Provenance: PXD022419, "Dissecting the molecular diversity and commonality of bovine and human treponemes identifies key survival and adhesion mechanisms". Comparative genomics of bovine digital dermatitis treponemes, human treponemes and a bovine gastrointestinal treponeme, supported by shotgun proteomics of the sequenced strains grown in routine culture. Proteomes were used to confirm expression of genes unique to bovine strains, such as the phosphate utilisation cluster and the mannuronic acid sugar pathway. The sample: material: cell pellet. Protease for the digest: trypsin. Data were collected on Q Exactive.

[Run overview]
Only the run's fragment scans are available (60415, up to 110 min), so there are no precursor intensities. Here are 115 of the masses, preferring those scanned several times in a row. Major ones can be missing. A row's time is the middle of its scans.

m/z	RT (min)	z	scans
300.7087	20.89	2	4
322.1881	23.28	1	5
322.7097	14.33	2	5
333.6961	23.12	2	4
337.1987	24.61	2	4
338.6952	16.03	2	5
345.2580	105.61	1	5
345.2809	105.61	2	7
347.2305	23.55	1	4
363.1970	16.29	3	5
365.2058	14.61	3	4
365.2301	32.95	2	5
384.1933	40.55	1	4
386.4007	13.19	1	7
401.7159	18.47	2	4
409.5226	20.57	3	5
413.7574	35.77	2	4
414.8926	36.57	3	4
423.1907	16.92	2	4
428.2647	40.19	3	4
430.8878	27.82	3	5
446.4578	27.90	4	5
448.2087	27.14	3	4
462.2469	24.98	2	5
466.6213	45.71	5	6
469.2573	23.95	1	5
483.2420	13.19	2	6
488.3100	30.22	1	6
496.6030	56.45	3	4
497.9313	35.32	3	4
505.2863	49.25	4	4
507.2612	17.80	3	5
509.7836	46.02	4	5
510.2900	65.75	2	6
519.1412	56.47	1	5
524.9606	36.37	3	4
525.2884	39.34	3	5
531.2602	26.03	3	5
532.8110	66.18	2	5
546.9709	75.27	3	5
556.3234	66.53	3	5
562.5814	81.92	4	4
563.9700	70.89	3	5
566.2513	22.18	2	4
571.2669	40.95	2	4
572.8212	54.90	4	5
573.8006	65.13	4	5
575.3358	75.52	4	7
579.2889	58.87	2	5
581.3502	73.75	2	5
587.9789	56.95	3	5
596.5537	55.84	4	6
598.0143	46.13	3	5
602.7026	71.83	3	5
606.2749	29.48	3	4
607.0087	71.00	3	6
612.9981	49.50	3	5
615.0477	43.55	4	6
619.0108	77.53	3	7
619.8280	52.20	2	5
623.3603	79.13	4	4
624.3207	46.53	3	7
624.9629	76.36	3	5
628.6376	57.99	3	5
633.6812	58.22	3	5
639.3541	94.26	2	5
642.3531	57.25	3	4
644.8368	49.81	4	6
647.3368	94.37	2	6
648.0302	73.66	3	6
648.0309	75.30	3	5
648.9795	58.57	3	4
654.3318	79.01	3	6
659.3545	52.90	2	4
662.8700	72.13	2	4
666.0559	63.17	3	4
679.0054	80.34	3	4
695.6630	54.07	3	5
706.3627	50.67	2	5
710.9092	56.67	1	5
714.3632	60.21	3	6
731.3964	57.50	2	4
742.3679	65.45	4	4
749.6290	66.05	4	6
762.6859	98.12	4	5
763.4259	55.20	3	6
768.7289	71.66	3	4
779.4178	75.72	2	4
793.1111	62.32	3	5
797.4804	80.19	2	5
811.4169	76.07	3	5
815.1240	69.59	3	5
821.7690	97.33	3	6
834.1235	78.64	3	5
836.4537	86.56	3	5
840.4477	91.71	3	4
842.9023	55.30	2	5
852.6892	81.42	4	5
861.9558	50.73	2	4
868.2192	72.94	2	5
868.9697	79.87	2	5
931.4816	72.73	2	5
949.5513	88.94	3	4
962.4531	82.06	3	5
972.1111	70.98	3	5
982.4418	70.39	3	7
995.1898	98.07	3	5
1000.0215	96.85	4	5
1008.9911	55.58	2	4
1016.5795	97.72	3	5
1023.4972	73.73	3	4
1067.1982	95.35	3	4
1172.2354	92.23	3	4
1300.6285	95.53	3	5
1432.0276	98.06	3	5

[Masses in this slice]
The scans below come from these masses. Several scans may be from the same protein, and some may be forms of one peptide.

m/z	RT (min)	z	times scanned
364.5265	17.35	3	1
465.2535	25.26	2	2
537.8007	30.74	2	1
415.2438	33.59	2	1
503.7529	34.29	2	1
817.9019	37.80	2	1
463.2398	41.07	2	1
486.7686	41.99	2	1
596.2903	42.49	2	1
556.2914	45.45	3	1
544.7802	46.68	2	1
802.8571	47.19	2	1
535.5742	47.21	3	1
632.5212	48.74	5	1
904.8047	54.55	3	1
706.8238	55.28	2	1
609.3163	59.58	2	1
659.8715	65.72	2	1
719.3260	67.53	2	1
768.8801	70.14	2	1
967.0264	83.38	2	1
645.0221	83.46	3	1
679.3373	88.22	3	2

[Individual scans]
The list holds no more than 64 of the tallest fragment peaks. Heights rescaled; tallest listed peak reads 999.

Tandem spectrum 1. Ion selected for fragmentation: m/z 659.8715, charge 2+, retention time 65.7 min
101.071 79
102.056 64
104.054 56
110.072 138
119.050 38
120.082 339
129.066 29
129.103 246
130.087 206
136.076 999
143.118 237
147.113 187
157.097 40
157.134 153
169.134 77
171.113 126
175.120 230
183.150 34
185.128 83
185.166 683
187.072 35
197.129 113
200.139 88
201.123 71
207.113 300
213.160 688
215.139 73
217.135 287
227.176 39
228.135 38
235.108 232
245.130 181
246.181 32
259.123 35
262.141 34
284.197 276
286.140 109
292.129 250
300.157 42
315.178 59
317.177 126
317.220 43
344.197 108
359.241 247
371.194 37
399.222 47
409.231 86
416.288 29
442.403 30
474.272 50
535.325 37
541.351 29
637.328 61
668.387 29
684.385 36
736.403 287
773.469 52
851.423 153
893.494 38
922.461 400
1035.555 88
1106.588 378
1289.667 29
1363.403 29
Call: IVAIADVYDALR
Certainty: high
Not ruled out: none in contention
Fragment annotation:
m/z 175.120: y1 +R
m/z 359.241: y3 +AL
m/z 474.272: y4 +D
m/z 637.328: y5 +Y
m/z 736.403: y6 +V
m/z 851.423: y7 +D
m/z 922.461: y8 +A
m/z 1035.555: y9 +I
m/z 1106.588: y10 +A
m/z 213.160: b2 +IV
m/z 284.197: b3 +A
m/z 185.166: a2
m/z 143.118: int VA-CO
m/z 157.134: int AI-CO
m/z 171.113: int VA
m/z 185.128: int AI
m/z 187.072: int AD
m/z 286.140: int ADV
m/z 300.157: int IAD
m/z 371.194: int AIAD
m/z 399.222: int IADV
m/z 136.076: Y immonium

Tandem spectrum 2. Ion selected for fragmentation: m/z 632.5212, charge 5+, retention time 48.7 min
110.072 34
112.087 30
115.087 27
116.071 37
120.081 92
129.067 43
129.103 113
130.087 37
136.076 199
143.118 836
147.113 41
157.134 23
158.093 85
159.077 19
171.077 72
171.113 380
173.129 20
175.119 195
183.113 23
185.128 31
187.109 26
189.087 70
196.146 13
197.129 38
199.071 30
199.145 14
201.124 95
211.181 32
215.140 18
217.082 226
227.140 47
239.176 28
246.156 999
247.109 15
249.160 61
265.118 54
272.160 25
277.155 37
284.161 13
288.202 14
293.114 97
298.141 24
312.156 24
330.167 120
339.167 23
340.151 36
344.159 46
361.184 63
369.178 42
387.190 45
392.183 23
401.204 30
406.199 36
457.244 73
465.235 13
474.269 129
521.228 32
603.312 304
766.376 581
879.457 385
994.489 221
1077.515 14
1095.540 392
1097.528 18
Call: unidentified
Some peaks fit a peptide that may have been co-isolated: AVTDLYEIDAR, charge 2, m/z 633.32; its peaks: b2 171.113, y1 175.119, y2 246.156, b3 272.160, y3 361.184, b4 387.190, y4 474.269, y5 603.312, y6 766.376, y7 879.457, y8 994.489

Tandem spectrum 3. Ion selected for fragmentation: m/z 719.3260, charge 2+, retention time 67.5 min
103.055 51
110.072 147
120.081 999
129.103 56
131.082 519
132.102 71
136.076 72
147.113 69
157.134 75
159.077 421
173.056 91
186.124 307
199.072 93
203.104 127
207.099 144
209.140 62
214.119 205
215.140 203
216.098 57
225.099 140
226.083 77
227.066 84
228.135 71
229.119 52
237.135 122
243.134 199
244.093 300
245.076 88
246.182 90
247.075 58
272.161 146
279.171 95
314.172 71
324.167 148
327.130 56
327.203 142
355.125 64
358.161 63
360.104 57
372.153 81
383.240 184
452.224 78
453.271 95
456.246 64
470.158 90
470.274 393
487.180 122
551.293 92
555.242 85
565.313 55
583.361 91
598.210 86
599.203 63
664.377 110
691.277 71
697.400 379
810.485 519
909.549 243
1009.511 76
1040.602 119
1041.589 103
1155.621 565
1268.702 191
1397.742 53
Call: NVLEASADEDDFI
Certainty: fairly high
Not ruled out: none in contention
Fragment annotation:
m/z 132.102: y1 +I
m/z 279.171: y2 +F
m/z 214.119: b2 +NV
m/z 327.203: b3 +L
m/z 456.246: b4 +E
m/z 186.124: a2
m/z 120.081: F immonium
Likely interfering peptide: SALEDGANEIDMVINISHVK, charge 3, m/z 719.03; its peaks: y1 147.113, b2 159.077, y2 246.182, b3 272.161, y3 383.240, y4 470.274, y5 583.361, y6 697.400, y7 810.485, y8 909.549, y10 1155.621, y11 1268.702, y12 1397.742

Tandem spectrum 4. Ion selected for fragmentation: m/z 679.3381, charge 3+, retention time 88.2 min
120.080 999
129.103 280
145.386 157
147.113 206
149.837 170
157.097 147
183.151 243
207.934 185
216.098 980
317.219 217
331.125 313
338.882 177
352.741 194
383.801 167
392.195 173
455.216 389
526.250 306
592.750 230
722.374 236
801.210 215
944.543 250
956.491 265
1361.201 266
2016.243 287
Call: NTDIPLEDALTMFEEGIK
Certainty: fairly high
Not ruled out: none in contention
Fragment annotation:
m/z 147.113: y1 +K
m/z 317.219: y3 +GI
m/z 722.374: y6 +FEE
m/z 216.098: b2 +NT
m/z 331.125: b3 +D
m/z 129.103: y1-H2O
m/z 455.216: int PLED
m/z 526.250: int PLEDA
m/z 120.080: F immonium

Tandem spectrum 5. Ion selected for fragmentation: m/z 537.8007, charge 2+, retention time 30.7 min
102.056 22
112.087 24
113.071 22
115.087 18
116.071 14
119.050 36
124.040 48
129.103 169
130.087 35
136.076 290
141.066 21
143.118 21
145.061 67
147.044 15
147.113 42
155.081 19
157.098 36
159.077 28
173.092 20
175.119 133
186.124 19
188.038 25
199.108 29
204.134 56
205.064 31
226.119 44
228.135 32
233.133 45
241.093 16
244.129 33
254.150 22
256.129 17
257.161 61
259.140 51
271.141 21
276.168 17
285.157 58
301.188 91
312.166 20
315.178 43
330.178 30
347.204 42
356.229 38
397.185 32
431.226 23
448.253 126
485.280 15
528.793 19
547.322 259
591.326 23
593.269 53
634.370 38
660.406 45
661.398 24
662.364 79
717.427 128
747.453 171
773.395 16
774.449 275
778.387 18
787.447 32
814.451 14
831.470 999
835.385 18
Call: SGVGGGIVTATR
Certainty: high
Not ruled out: none in contention
Fragment annotation:
m/z 175.119: y1 +R
m/z 276.168: y2 +T
m/z 347.204: y3 +A
m/z 448.253: y4 +T
m/z 547.322: y5 +V
m/z 660.406: y6 +I
m/z 717.427: y7 +G
m/z 774.449: y8 +G
m/z 831.470: y9 +G
m/z 145.061: b2 +SG
m/z 244.129: b3 +V
m/z 259.140: y2-NH3
m/z 330.178: y3-NH3
m/z 431.226: y4-NH3
m/z 814.451: y9-NH3
m/z 485.280: y11-H2O++
m/z 226.119: b3-H2O
m/z 397.185: b6-H2O
m/z 528.793: prec-H2O++
m/z 129.103: int GV-CO
m/z 155.081: int TA-H2O
m/z 157.098: int GV
m/z 173.092: int TA
m/z 228.135: int GGI
m/z 271.141: int GVGG
m/z 285.157: int GGGI
m/z 112.087: R-NH3 immonium

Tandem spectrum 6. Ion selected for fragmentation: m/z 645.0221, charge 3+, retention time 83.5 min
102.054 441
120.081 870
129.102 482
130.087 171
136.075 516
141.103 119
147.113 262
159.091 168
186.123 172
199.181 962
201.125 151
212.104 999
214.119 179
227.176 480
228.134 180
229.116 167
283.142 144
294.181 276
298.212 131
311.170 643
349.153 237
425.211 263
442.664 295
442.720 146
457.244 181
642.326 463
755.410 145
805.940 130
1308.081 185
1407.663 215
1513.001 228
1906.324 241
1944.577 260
Call: IIAPNVNVEDLLNAYFK
Certainty: fairly high
Not ruled out: none in contention
Fragment annotation:
m/z 147.113: y1 +K
m/z 294.181: y2 +F
m/z 457.244: y3 +Y
m/z 642.326: y5 +NA
m/z 755.410: y6 +L
m/z 227.176: b2 +II
m/z 298.212: b3 +A
m/z 129.102: y1-H2O
m/z 130.087: y1-NH3
m/z 199.181: a2
m/z 186.123: int NV-CO
m/z 212.104: int PN
m/z 214.119: int NV
m/z 228.134: int LN
m/z 283.142: int APN
m/z 311.170: int PNV
m/z 349.153: int NAY
m/z 425.211: int PNVN
m/z 102.054: E immonium
m/z 120.081: F immonium
m/z 136.075: Y immonium

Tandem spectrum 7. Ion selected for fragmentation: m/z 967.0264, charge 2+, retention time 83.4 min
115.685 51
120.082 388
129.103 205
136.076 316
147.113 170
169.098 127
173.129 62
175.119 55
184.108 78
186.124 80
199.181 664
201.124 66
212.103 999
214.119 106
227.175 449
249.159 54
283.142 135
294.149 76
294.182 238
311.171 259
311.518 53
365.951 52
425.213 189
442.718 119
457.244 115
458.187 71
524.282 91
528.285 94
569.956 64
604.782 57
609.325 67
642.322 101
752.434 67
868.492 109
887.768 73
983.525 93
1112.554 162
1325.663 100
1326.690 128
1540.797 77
The same neutral mass as scan 6, in a different charge state and at about the same time. Shared peaks include scan 6's b2, y1, y2, y3 and y5.
Call: IIAPNVNVEDLLNAYFK
Certainty: high
Not ruled out: none in contention
Fragment annotation:
m/z 147.113: y1 +K
m/z 294.182: y2 +F
m/z 457.244: y3 +Y
m/z 528.285: y4 +A
m/z 642.322: y5 +N
m/z 868.492: y7 +LL
m/z 983.525: y8 +D
m/z 1112.554: y9 +E
m/z 1325.663: y11 +NV
m/z 227.175: b2 +II
m/z 129.103: y1-H2O
m/z 199.181: a2
m/z 169.098: int AP
m/z 184.108: int PN-CO
m/z 186.124: int NV-CO
m/z 212.103: int PN
m/z 214.119: int NV
m/z 283.142: int APN
m/z 311.171: int PNV
m/z 425.213: int PNVN
m/z 458.187: int NVED
m/z 524.282: int PNVNV
m/z 120.082: F immonium
m/z 136.076: Y immonium

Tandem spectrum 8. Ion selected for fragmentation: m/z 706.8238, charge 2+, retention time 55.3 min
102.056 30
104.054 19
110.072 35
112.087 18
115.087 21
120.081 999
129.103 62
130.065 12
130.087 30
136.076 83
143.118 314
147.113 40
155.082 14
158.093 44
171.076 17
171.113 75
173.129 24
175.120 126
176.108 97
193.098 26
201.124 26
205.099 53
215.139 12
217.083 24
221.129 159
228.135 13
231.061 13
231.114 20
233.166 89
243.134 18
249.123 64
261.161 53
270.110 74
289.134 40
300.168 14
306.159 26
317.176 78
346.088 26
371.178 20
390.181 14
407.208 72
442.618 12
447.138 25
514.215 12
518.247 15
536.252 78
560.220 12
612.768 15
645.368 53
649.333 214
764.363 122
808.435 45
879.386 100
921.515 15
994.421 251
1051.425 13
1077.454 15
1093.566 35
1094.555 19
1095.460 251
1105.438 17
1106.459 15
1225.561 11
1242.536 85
Call: GIFTDDDIETMR
Certainty: high
Not ruled out: none in contention
Fragment annotation:
m/z 175.120: y1 +R
m/z 306.159: y2 +M
m/z 407.208: y3 +T
m/z 536.252: y4 +E
m/z 649.333: y5 +I
m/z 764.363: y6 +D
m/z 879.386: y7 +D
m/z 994.421: y8 +D
m/z 1095.460: y9 +T
m/z 1242.536: y10 +F
m/z 171.113: b2 +GI
m/z 158.093: y1-NH3
m/z 289.134: y2-NH3
m/z 390.181: y3-NH3
m/z 518.247: y4-H2O
m/z 1077.454: y9-H2O
m/z 612.768: y10-H2O++
m/z 300.168: b3-H2O
m/z 143.118: a2
m/z 215.139: int IE-CO
m/z 217.083: int TD
m/z 221.129: int FT-CO
m/z 231.061: int DD
m/z 231.114: int FT-H2O
m/z 233.166: int IF-CO
m/z 243.134: int IE
m/z 249.123: int FT
m/z 261.161: int IF
m/z 346.088: int DDD
m/z 447.138: int TDDD
m/z 102.056: E immonium
m/z 104.054: M immonium
m/z 112.087: R-NH3 immonium
m/z 120.081: F immonium
Likely interfering peptide: GYPGDLYSQLAAR, charge 2, m/z 705.86; its peaks: y6 645.368, y7 808.435, y8 921.515, y10 1093.566

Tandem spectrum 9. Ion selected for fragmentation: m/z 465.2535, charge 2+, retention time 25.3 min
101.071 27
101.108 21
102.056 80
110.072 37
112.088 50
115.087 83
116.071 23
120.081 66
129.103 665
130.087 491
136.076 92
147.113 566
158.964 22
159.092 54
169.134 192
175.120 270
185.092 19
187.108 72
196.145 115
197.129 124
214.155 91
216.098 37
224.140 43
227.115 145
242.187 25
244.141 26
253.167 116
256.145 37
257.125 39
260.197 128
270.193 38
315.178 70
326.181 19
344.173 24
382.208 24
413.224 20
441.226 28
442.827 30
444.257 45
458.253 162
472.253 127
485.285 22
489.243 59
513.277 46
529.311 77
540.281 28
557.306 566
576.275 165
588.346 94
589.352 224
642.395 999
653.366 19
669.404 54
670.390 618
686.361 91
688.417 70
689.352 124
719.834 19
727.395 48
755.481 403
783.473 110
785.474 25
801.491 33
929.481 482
Call: SRVEPWR
Certainty: medium
Not ruled out: none in contention
Fragment annotation:
m/z 175.120: y1 +R
m/z 458.253: y3 +PW
m/z 686.361: y5 +VE
m/z 244.141: b2 +SR
m/z 472.253: b4 +VE
m/z 344.173: y2-NH3
m/z 441.226: y3-NH3
m/z 413.224: y6-NH3++
m/z 227.115: b2-NH3
m/z 326.181: b3-NH3
m/z 444.257: a4
m/z 102.056: E immonium
m/z 112.088: R-NH3 immonium
m/z 159.092: W immonium

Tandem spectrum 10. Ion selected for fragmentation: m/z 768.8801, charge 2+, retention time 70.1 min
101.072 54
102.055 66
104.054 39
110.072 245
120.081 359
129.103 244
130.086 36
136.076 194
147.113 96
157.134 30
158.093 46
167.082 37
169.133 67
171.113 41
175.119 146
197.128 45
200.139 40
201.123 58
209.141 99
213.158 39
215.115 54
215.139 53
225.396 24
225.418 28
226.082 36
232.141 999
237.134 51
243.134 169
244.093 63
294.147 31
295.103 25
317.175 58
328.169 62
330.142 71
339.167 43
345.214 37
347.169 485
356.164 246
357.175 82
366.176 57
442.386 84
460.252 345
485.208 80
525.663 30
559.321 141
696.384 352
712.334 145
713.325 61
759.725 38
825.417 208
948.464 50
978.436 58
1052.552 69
Call: unidentified

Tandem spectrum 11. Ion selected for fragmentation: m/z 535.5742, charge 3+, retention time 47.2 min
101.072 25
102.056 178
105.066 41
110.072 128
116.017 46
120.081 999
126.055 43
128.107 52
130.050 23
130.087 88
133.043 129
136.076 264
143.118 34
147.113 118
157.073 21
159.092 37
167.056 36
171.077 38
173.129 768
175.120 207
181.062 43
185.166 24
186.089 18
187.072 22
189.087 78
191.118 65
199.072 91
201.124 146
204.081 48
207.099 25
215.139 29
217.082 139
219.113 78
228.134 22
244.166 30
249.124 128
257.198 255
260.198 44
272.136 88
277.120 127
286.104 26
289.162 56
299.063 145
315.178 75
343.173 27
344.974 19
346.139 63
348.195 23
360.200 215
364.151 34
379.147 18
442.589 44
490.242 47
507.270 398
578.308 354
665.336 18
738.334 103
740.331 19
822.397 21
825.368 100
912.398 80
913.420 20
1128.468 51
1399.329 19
Call: SIFESESSC[+57.0215]AFANR
Certainty: high
Not ruled out: none in contention
Fragment annotation:
m/z 175.120: y1 +R
m/z 289.162: y2 +N
m/z 360.200: y3 +A
m/z 507.270: y4 +F
m/z 578.308: y5 +A
m/z 738.334: y6 +C[+57.0215]
m/z 825.368: y7 +S
m/z 912.398: y8 +S
m/z 1128.468: y10 +SE
m/z 201.124: b2 +SI
m/z 348.195: b3 +F
m/z 272.136: y2-NH3
m/z 343.173: y3-NH3
m/z 490.242: y4-NH3
m/z 173.129: a2
m/z 186.089: int AN
m/z 189.087: int ES-CO
m/z 191.118: int AF-CO
m/z 199.072: int ES-H2O
m/z 217.082: int ES
m/z 219.113: int AF
m/z 249.124: int FE-CO
m/z 277.120: int FE
m/z 346.139: int FES-H2O
m/z 364.151: int FES
m/z 379.147: int C[+57.0215]AF
m/z 102.056: E immonium
m/z 120.081: F immonium
m/z 133.043: C(cam) immonium

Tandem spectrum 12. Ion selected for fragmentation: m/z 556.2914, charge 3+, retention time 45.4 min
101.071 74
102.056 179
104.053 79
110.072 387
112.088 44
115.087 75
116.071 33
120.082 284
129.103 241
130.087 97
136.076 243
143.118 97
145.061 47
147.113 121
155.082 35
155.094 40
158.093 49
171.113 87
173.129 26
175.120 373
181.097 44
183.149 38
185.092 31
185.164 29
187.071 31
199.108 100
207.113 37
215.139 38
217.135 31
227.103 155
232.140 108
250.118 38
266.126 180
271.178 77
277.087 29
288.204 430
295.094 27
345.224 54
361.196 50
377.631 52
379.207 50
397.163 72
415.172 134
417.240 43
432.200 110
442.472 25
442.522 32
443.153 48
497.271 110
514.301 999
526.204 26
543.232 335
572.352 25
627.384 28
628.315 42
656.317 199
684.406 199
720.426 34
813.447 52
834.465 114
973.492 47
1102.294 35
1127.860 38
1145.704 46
Call: NYHQLPTEGLPEIR
Certainty: high
Not ruled out: none in contention
Fragment annotation:
m/z 175.120: y1 +R
m/z 288.204: y2 +I
m/z 514.301: y4 +PE
m/z 627.384: y5 +L
m/z 684.406: y6 +G
m/z 813.447: y7 +E
m/z 415.172: b3 +NYH
m/z 543.232: b4 +Q
m/z 656.317: b5 +L
m/z 158.093: y1-NH3
m/z 271.178: y2-NH3
m/z 497.271: y4-NH3
m/z 397.163: b3-H2O
m/z 526.204: b4-NH3
m/z 250.118: a2
m/z 143.118: int GL-CO
m/z 171.113: int GL
m/z 181.097: int PT-H2O
m/z 187.071: int EG
m/z 199.108: int PT
m/z 227.103: int PE
m/z 266.126: int HQ
m/z 379.207: int HQL
m/z 101.071: Q immonium
m/z 102.056: E immonium
m/z 110.072: H immonium
m/z 112.088: R-NH3 immonium
m/z 136.076: Y immonium

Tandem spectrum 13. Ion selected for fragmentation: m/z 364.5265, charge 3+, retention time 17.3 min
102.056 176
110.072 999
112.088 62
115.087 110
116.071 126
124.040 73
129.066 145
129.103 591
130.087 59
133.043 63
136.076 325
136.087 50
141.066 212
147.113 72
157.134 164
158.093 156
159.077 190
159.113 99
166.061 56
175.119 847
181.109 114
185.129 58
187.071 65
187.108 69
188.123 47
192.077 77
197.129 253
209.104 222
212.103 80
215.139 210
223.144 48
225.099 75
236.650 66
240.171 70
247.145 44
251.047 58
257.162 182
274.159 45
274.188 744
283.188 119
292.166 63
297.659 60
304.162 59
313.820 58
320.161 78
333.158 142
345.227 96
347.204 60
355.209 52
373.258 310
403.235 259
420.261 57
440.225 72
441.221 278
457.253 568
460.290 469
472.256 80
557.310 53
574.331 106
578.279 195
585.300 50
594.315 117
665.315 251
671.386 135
Call: EIALSHHER
Certainty: high
Not ruled out: none in contention
Fragment annotation:
m/z 175.119: y1 +R
m/z 304.162: y2 +E
m/z 441.221: y3 +H
m/z 578.279: y4 +H
m/z 665.315: y5 +S
m/z 333.158: y5++
m/z 158.093: y1-NH3
m/z 102.056: a1
m/z 215.139: a2
m/z 110.072: H immonium
m/z 112.088: R-NH3 immonium
Likely interfering peptide: KKYPNSVVR, charge 3, m/z 364.22; its peaks: y2 274.188, y3 373.258, b3 420.261, y4 460.290, y5 574.331, y6 671.386

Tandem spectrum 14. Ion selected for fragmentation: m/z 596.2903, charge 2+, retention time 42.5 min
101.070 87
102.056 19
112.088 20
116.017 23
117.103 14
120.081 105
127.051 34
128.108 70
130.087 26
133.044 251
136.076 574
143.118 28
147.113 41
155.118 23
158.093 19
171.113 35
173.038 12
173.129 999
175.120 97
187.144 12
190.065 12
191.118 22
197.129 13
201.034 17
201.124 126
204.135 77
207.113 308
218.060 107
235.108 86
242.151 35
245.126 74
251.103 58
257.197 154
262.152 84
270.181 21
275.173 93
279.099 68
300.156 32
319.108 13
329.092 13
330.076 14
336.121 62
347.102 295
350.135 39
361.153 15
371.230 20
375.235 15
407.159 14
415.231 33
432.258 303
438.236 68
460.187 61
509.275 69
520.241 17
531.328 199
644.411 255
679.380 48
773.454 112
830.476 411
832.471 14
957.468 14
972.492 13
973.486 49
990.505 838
Call: AYDYGIAYAGK
Certainty: high
Not ruled out: none in contention
Fragment annotation:
m/z 147.113: y1 +K
m/z 204.135: y2 +G
m/z 275.173: y3 +A
m/z 438.236: y4 +Y
m/z 509.275: y5 +A
m/z 679.380: y7 +GI
m/z 957.468: y9 +DY
m/z 235.108: b2 +AY
m/z 350.135: b3 +D
m/z 130.087: y1-NH3
m/z 207.113: a2
m/z 242.151: int GIA
m/z 336.121: int DYG
m/z 136.076: Y immonium
Likely interfering peptide: TVC[+57.0215]GELVGISR, charge 2, m/z 595.82; its peaks: y1 175.120, b2 201.124, y2 262.152, b3 361.153, y3 375.235, y4 432.258, y5 531.328, y6 644.411, y7 773.454, y8 830.476, y9 990.505

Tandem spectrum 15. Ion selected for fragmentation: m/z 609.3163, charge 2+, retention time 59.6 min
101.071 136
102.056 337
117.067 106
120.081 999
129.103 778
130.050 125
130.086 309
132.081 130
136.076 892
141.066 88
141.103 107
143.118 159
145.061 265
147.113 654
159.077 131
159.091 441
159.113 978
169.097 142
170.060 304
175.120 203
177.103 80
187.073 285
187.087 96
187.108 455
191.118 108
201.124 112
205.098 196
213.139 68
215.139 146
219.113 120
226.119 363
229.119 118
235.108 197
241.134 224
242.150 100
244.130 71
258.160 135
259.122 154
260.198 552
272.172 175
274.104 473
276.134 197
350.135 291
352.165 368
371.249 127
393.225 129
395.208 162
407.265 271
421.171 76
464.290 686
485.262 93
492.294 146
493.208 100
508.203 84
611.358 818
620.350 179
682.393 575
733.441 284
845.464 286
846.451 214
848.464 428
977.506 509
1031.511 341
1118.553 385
Call: VSGEYAFGFLK
Certainty: high
Not ruled out: none in contention
Fragment annotation:
m/z 147.113: y1 +K
m/z 260.198: y2 +L
m/z 407.265: y3 +F
m/z 464.290: y4 +G
m/z 611.358: y5 +F
m/z 682.393: y6 +A
m/z 845.464: y7 +Y
m/z 1118.553: y10 +SGE
m/z 187.108: b2 +VS
m/z 244.130: b3 +G
m/z 129.103: y1-H2O
m/z 130.086: y1-NH3
m/z 169.097: b2-H2O
m/z 226.119: b3-H2O
m/z 159.113: a2
m/z 117.067: int SG-CO
m/z 145.061: int SG
m/z 159.077: int GE-CO
m/z 177.103: int FG-CO
m/z 187.073: int GE
m/z 191.118: int AF-CO
m/z 205.098: int FG
m/z 219.113: int AF
m/z 235.108: int YA
m/z 274.104: int SGE
m/z 276.134: int AFG
m/z 350.135: int GEY
m/z 352.165: int FGF
m/z 421.171: int GEYA
m/z 102.056: E immonium
m/z 120.081: F immonium
m/z 136.076: Y immonium

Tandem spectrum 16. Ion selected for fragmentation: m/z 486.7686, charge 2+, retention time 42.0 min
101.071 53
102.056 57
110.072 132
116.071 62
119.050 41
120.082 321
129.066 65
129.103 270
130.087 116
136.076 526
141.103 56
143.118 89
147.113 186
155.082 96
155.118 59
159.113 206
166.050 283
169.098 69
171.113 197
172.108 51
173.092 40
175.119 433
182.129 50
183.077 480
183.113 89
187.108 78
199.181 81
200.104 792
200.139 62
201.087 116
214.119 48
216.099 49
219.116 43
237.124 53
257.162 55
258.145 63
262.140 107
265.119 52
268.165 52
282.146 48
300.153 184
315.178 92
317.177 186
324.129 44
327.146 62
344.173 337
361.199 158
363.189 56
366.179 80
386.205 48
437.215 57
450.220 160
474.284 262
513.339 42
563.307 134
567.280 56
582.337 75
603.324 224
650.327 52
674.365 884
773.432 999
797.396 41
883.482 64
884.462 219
Call: AQVAEIWR
Certainty: high
Not ruled out: none in contention
Fragment annotation:
m/z 175.119: y1 +R
m/z 361.199: y2 +W
m/z 474.284: y3 +I
m/z 603.324: y4 +E
m/z 674.365: y5 +A
m/z 773.432: y6 +V
m/z 200.104: b2 +AQ
m/z 344.173: y2-NH3
m/z 883.482: y7-H2O
m/z 884.462: y7-NH3
m/z 183.077: b2-NH3
m/z 282.146: b3-NH3
m/z 172.108: a2
m/z 143.118: int VA-CO
m/z 171.113: int VA
m/z 173.092: int AE-CO
m/z 201.087: int AE
m/z 101.071: Q immonium
m/z 102.056: E immonium
Likely interfering peptide: IDHAVNFVISTDK, charge 3, m/z 486.93; its peaks: y1 147.113, y2 262.140, y3 363.189, b3 366.179, b4 437.215, y4 450.220, y5 563.307, b6 650.327, b7 797.396

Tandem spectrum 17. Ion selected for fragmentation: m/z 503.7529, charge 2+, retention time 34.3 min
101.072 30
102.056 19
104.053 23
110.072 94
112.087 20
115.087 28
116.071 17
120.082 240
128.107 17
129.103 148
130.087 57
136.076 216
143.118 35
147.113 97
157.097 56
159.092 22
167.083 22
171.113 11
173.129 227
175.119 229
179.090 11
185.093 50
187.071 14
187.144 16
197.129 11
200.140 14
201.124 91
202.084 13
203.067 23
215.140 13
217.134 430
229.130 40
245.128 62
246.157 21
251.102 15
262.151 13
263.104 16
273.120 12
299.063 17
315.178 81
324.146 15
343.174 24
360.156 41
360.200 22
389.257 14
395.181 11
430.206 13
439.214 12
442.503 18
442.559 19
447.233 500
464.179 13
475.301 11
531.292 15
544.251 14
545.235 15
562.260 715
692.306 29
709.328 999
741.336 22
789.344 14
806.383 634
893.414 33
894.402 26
Call: ISPFDSNAR
Certainty: high
Not ruled out: none in contention
Fragment annotation:
m/z 175.119: y1 +R
m/z 246.157: y2 +A
m/z 360.200: y3 +N
m/z 447.233: y4 +S
m/z 562.260: y5 +D
m/z 709.328: y6 +F
m/z 806.383: y7 +P
m/z 893.414: y8 +S
m/z 201.124: b2 +IS
m/z 229.130: y2-NH3
m/z 343.174: y3-NH3
m/z 430.206: y4-NH3
m/z 544.251: y5-H2O
m/z 545.235: y5-NH3
m/z 273.120: y5-NH3++
m/z 692.306: y6-NH3
m/z 395.181: y7-NH3++
m/z 173.129: a2
m/z 157.097: int SP-CO
m/z 167.083: int SP-H2O
m/z 185.093: int SP
m/z 202.084: int SN
m/z 203.067: int DS
m/z 217.134: int PF-CO
m/z 245.128: int PF
m/z 263.104: int FD
m/z 360.156: int PFD
m/z 464.179: int FDSN
m/z 112.087: R-NH3 immonium
m/z 120.082: F immonium

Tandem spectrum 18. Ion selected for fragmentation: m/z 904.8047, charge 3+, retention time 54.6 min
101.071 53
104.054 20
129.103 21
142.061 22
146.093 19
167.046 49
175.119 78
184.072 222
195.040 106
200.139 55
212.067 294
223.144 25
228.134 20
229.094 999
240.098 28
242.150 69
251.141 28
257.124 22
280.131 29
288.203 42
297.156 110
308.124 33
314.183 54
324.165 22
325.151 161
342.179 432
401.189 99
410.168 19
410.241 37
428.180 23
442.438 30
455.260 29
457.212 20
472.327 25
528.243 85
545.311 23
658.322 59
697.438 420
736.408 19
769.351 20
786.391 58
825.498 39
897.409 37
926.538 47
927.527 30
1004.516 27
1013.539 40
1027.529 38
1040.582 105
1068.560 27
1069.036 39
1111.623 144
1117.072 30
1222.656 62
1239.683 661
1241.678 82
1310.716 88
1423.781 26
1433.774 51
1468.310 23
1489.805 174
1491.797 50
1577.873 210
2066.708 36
Call: no confident match

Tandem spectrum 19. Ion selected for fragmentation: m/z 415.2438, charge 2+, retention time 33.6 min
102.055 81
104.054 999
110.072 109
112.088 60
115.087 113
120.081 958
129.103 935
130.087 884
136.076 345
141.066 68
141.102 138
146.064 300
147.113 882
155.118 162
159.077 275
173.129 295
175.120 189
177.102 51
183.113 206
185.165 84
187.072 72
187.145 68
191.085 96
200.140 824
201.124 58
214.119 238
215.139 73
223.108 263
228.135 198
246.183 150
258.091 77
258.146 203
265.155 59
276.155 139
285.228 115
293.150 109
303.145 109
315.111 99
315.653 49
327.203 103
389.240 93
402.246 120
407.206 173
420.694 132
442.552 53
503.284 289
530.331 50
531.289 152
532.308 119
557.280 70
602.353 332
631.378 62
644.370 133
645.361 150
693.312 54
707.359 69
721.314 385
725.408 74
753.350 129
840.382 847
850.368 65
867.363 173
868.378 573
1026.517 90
Call: NLVNLEK
Certainty: high
Not ruled out: none in contention
Fragment annotation:
m/z 147.113: y1 +K
m/z 276.155: y2 +E
m/z 389.240: y3 +L
m/z 503.284: y4 +N
m/z 602.353: y5 +V
m/z 228.135: b2 +NL
m/z 327.203: b3 +V
m/z 129.103: y1-H2O
m/z 130.087: y1-NH3
m/z 258.146: y2-H2O
m/z 200.140: a2
m/z 102.055: E immonium

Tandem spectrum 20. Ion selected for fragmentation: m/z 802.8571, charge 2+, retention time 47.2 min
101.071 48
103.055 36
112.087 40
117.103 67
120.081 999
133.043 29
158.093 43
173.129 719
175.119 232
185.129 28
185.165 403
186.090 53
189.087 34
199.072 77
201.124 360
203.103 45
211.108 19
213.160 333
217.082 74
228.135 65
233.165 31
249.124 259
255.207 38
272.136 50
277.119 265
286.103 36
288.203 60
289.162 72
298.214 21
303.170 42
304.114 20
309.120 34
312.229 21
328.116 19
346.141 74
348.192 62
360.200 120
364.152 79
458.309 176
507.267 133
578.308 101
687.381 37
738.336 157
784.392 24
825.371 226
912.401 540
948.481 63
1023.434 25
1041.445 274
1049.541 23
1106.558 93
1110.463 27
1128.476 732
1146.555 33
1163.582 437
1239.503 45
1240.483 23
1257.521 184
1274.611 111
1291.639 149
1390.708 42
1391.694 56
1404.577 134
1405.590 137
The same neutral mass as scan 11, in a different charge state and at about the same time. Shared peaks include that scan's y2, y3, y4, y5, y6, y7, y8 and y10.
Call: SIFESESSC[+57.0215]AFANR
Certainty: high
Not ruled out: none in contention
Fragment annotation:
m/z 175.119: y1 +R
m/z 289.162: y2 +N
m/z 360.200: y3 +A
m/z 507.267: y4 +F
m/z 578.308: y5 +A
m/z 738.336: y6 +C[+57.0215]
m/z 825.371: y7 +S
m/z 912.401: y8 +S
m/z 1041.445: y9 +E
m/z 1128.476: y10 +S
m/z 1257.521: y11 +E
m/z 1404.577: y12 +F
m/z 201.124: b2 +SI
m/z 348.192: b3 +F
m/z 158.093: y1-NH3
m/z 272.136: y2-NH3
m/z 1023.434: y9-H2O
m/z 1110.463: y10-H2O
m/z 1239.503: y11-H2O
m/z 1240.483: y11-NH3
m/z 173.129: a2
m/z 186.090: int AN
m/z 189.087: int ES-CO
m/z 199.072: int ES-H2O
m/z 217.082: int ES
m/z 249.124: int FE-CO
m/z 277.119: int FE
m/z 286.103: int SES-H2O
m/z 304.114: int SES
m/z 346.141: int FES-H2O
m/z 364.152: int FES
m/z 112.087: R-NH3 immonium
m/z 120.081: F immonium
m/z 133.043: C(cam) immonium
m/z 1405.590: y12 M+1
Likely interfering peptide: VIVQGGTFNNDAVLR, charge 2, m/z 801.94; its peaks: b2 213.160, y2 288.203, b3 312.229, y4 458.309, y6 687.381, y9 1049.541, y10 1106.558, y11 1163.582, y12 1291.639, y13 1390.708

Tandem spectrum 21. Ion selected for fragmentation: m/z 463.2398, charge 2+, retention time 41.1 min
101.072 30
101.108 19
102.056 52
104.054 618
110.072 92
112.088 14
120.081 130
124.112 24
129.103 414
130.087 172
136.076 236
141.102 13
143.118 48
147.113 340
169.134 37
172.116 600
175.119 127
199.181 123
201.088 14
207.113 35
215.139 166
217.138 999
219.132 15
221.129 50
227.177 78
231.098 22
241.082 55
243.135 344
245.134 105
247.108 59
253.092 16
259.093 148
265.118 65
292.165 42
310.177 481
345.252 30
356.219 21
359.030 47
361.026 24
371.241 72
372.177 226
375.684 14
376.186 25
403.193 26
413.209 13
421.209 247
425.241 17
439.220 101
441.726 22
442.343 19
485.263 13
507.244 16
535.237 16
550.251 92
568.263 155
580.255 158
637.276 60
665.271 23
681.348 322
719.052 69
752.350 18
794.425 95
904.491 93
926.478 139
Call: MLLEEYK
Certainty: high
Not ruled out: none in contention
Fragment annotation:
m/z 147.113: y1 +K
m/z 310.177: y2 +Y
m/z 439.220: y3 +E
m/z 568.263: y4 +E
m/z 681.348: y5 +L
m/z 794.425: y6 +L
m/z 245.134: b2 +ML
m/z 129.103: y1-H2O
m/z 130.087: y1-NH3
m/z 292.165: y2-H2O
m/z 421.209: y3-H2O
m/z 550.251: y4-H2O
m/z 217.138: a2
m/z 199.181: int LL-CO
m/z 215.139: int LE-CO
m/z 227.177: int LL
m/z 231.098: int EE-CO
m/z 241.082: int EE-H2O
m/z 243.135: int LE
m/z 259.093: int EE
m/z 356.219: int LLE
m/z 372.177: int LEE
m/z 485.263: int LLEE
m/z 535.237: int LEEY
m/z 101.108: K immonium
m/z 102.056: E immonium
m/z 104.054: M immonium
m/z 136.076: Y immonium

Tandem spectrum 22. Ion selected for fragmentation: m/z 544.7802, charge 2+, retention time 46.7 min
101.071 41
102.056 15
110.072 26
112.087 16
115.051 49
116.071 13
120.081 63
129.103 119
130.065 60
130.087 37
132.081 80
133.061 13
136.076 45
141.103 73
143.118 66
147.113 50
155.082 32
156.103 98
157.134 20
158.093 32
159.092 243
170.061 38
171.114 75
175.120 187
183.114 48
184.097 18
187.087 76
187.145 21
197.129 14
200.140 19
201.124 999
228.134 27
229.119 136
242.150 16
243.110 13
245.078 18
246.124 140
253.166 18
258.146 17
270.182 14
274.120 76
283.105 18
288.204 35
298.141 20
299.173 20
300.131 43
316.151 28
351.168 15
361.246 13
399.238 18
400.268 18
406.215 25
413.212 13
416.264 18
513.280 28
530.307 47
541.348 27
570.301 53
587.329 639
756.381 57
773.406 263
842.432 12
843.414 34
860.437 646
Call: DISWGNQIR
Certainty: high
Not ruled out: none in contention
Fragment annotation:
m/z 175.120: y1 +R
m/z 288.204: y2 +I
m/z 416.264: y3 +Q
m/z 530.307: y4 +N
m/z 587.329: y5 +G
m/z 773.406: y6 +W
m/z 860.437: y7 +S
m/z 229.119: b2 +DI
m/z 316.151: b3 +S
m/z 158.093: y1-NH3
m/z 399.238: y3-NH3
m/z 513.280: y4-NH3
m/z 570.301: y5-NH3
m/z 756.381: y6-NH3
m/z 842.432: y7-H2O
m/z 843.414: y7-NH3
m/z 298.141: b3-H2O
m/z 201.124: a2
m/z 242.150: int QI
m/z 243.110: int NQ
m/z 246.124: int SW-CO
m/z 274.120: int SW
m/z 300.131: int GNQ
m/z 413.212: int GNQI
m/z 101.071: Q immonium
m/z 112.087: R-NH3 immonium
m/z 159.092: W immonium

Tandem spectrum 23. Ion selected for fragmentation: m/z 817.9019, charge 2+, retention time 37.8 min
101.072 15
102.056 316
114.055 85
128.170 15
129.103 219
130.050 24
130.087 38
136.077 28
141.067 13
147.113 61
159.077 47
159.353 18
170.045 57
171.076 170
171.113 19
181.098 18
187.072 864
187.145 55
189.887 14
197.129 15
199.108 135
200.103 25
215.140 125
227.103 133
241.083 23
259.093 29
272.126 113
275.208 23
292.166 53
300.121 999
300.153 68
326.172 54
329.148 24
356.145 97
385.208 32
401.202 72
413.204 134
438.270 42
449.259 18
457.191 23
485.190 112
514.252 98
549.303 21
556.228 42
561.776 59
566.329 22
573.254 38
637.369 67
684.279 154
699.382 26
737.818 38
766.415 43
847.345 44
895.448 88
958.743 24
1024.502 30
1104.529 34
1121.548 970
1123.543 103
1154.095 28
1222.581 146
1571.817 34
Call: no confident match

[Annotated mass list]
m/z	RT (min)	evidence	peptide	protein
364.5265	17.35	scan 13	EIALSHHER	HD domain protein (A0A0B7GVK5)
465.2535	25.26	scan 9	SRVEPWR (uncertain)	prfB, if the peptide is right
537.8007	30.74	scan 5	SGVGGGIVTATR	glsA
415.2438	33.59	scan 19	NLVNLEK	Dehydrogenase, FMN-dependent (A0A0B7H237)
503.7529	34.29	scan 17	ISPFDSNAR	prfB
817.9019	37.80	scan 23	unlabelled	-
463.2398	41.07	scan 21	MLLEEYK	prfB
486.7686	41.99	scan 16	AQVAEIWR	prfB
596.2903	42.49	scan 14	AYDYGIAYAGK	glsA
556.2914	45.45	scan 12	NYHQLPTEGLPEIR	Dehydrogenase, FMN-dependent (A0A0B7H237)
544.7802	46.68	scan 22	DISWGNQIR	prfB
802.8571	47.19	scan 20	SIFESESSC[+57.0215]AFANR	glsA
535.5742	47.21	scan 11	SIFESESSC[+57.0215]AFANR	glsA
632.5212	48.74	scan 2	unlabelled	-
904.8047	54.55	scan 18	unlabelled	-
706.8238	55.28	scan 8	GIFTDDDIETMR	Dehydrogenase, FMN-dependent (A0A0B7H237)
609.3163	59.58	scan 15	VSGEYAFGFLK	prfB
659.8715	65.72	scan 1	IVAIADVYDALR	HD domain protein (A0A0B7GVK5)
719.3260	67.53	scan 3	NVLEASADEDDFI	prfB
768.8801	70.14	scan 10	unlabelled	-
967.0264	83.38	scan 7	IIAPNVNVEDLLNAYFK	glsA
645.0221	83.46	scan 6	IIAPNVNVEDLLNAYFK	glsA
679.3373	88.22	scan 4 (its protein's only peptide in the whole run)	NTDIPLEDALTMFEEGIK	xseB (rests on one peptide)

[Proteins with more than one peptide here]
- Scans 1 and 13: 2 peptides of HD domain protein (FUT82_09725, A0A0B7GVK5, Treponema phagedenis). These scans cover residues 269-277 and 298-309 of its 361 residues.
- Scans 3, 15, 16, 17, 21 and 22: 6 peptides of Peptide chain release factor 2 (prfB, A0AAE6ITZ0, Treponema phagedenis). These scans cover residues 1-7, 15-22, 181-191, 202-210, 314-322 and 363-375 of its 375 residues. Scan 9 may belong here too.
- Scans 5, 6, 7, 11, 14 and 20: 4 peptides of Glutaminase (glsA, A0AAE6IWG0, Treponema phagedenis). These scans cover residues 10-20, 155-168, 179-195 and 260-271 of its 308 residues.
- Scans 8, 12 and 19: 3 peptides of Dehydrogenase, FMN-dependent (TPHV1_80058, A0A0B7H237, Treponema phagedenis). These scans cover residues 65-78, 177-183 and 204-215 of its 305 residues.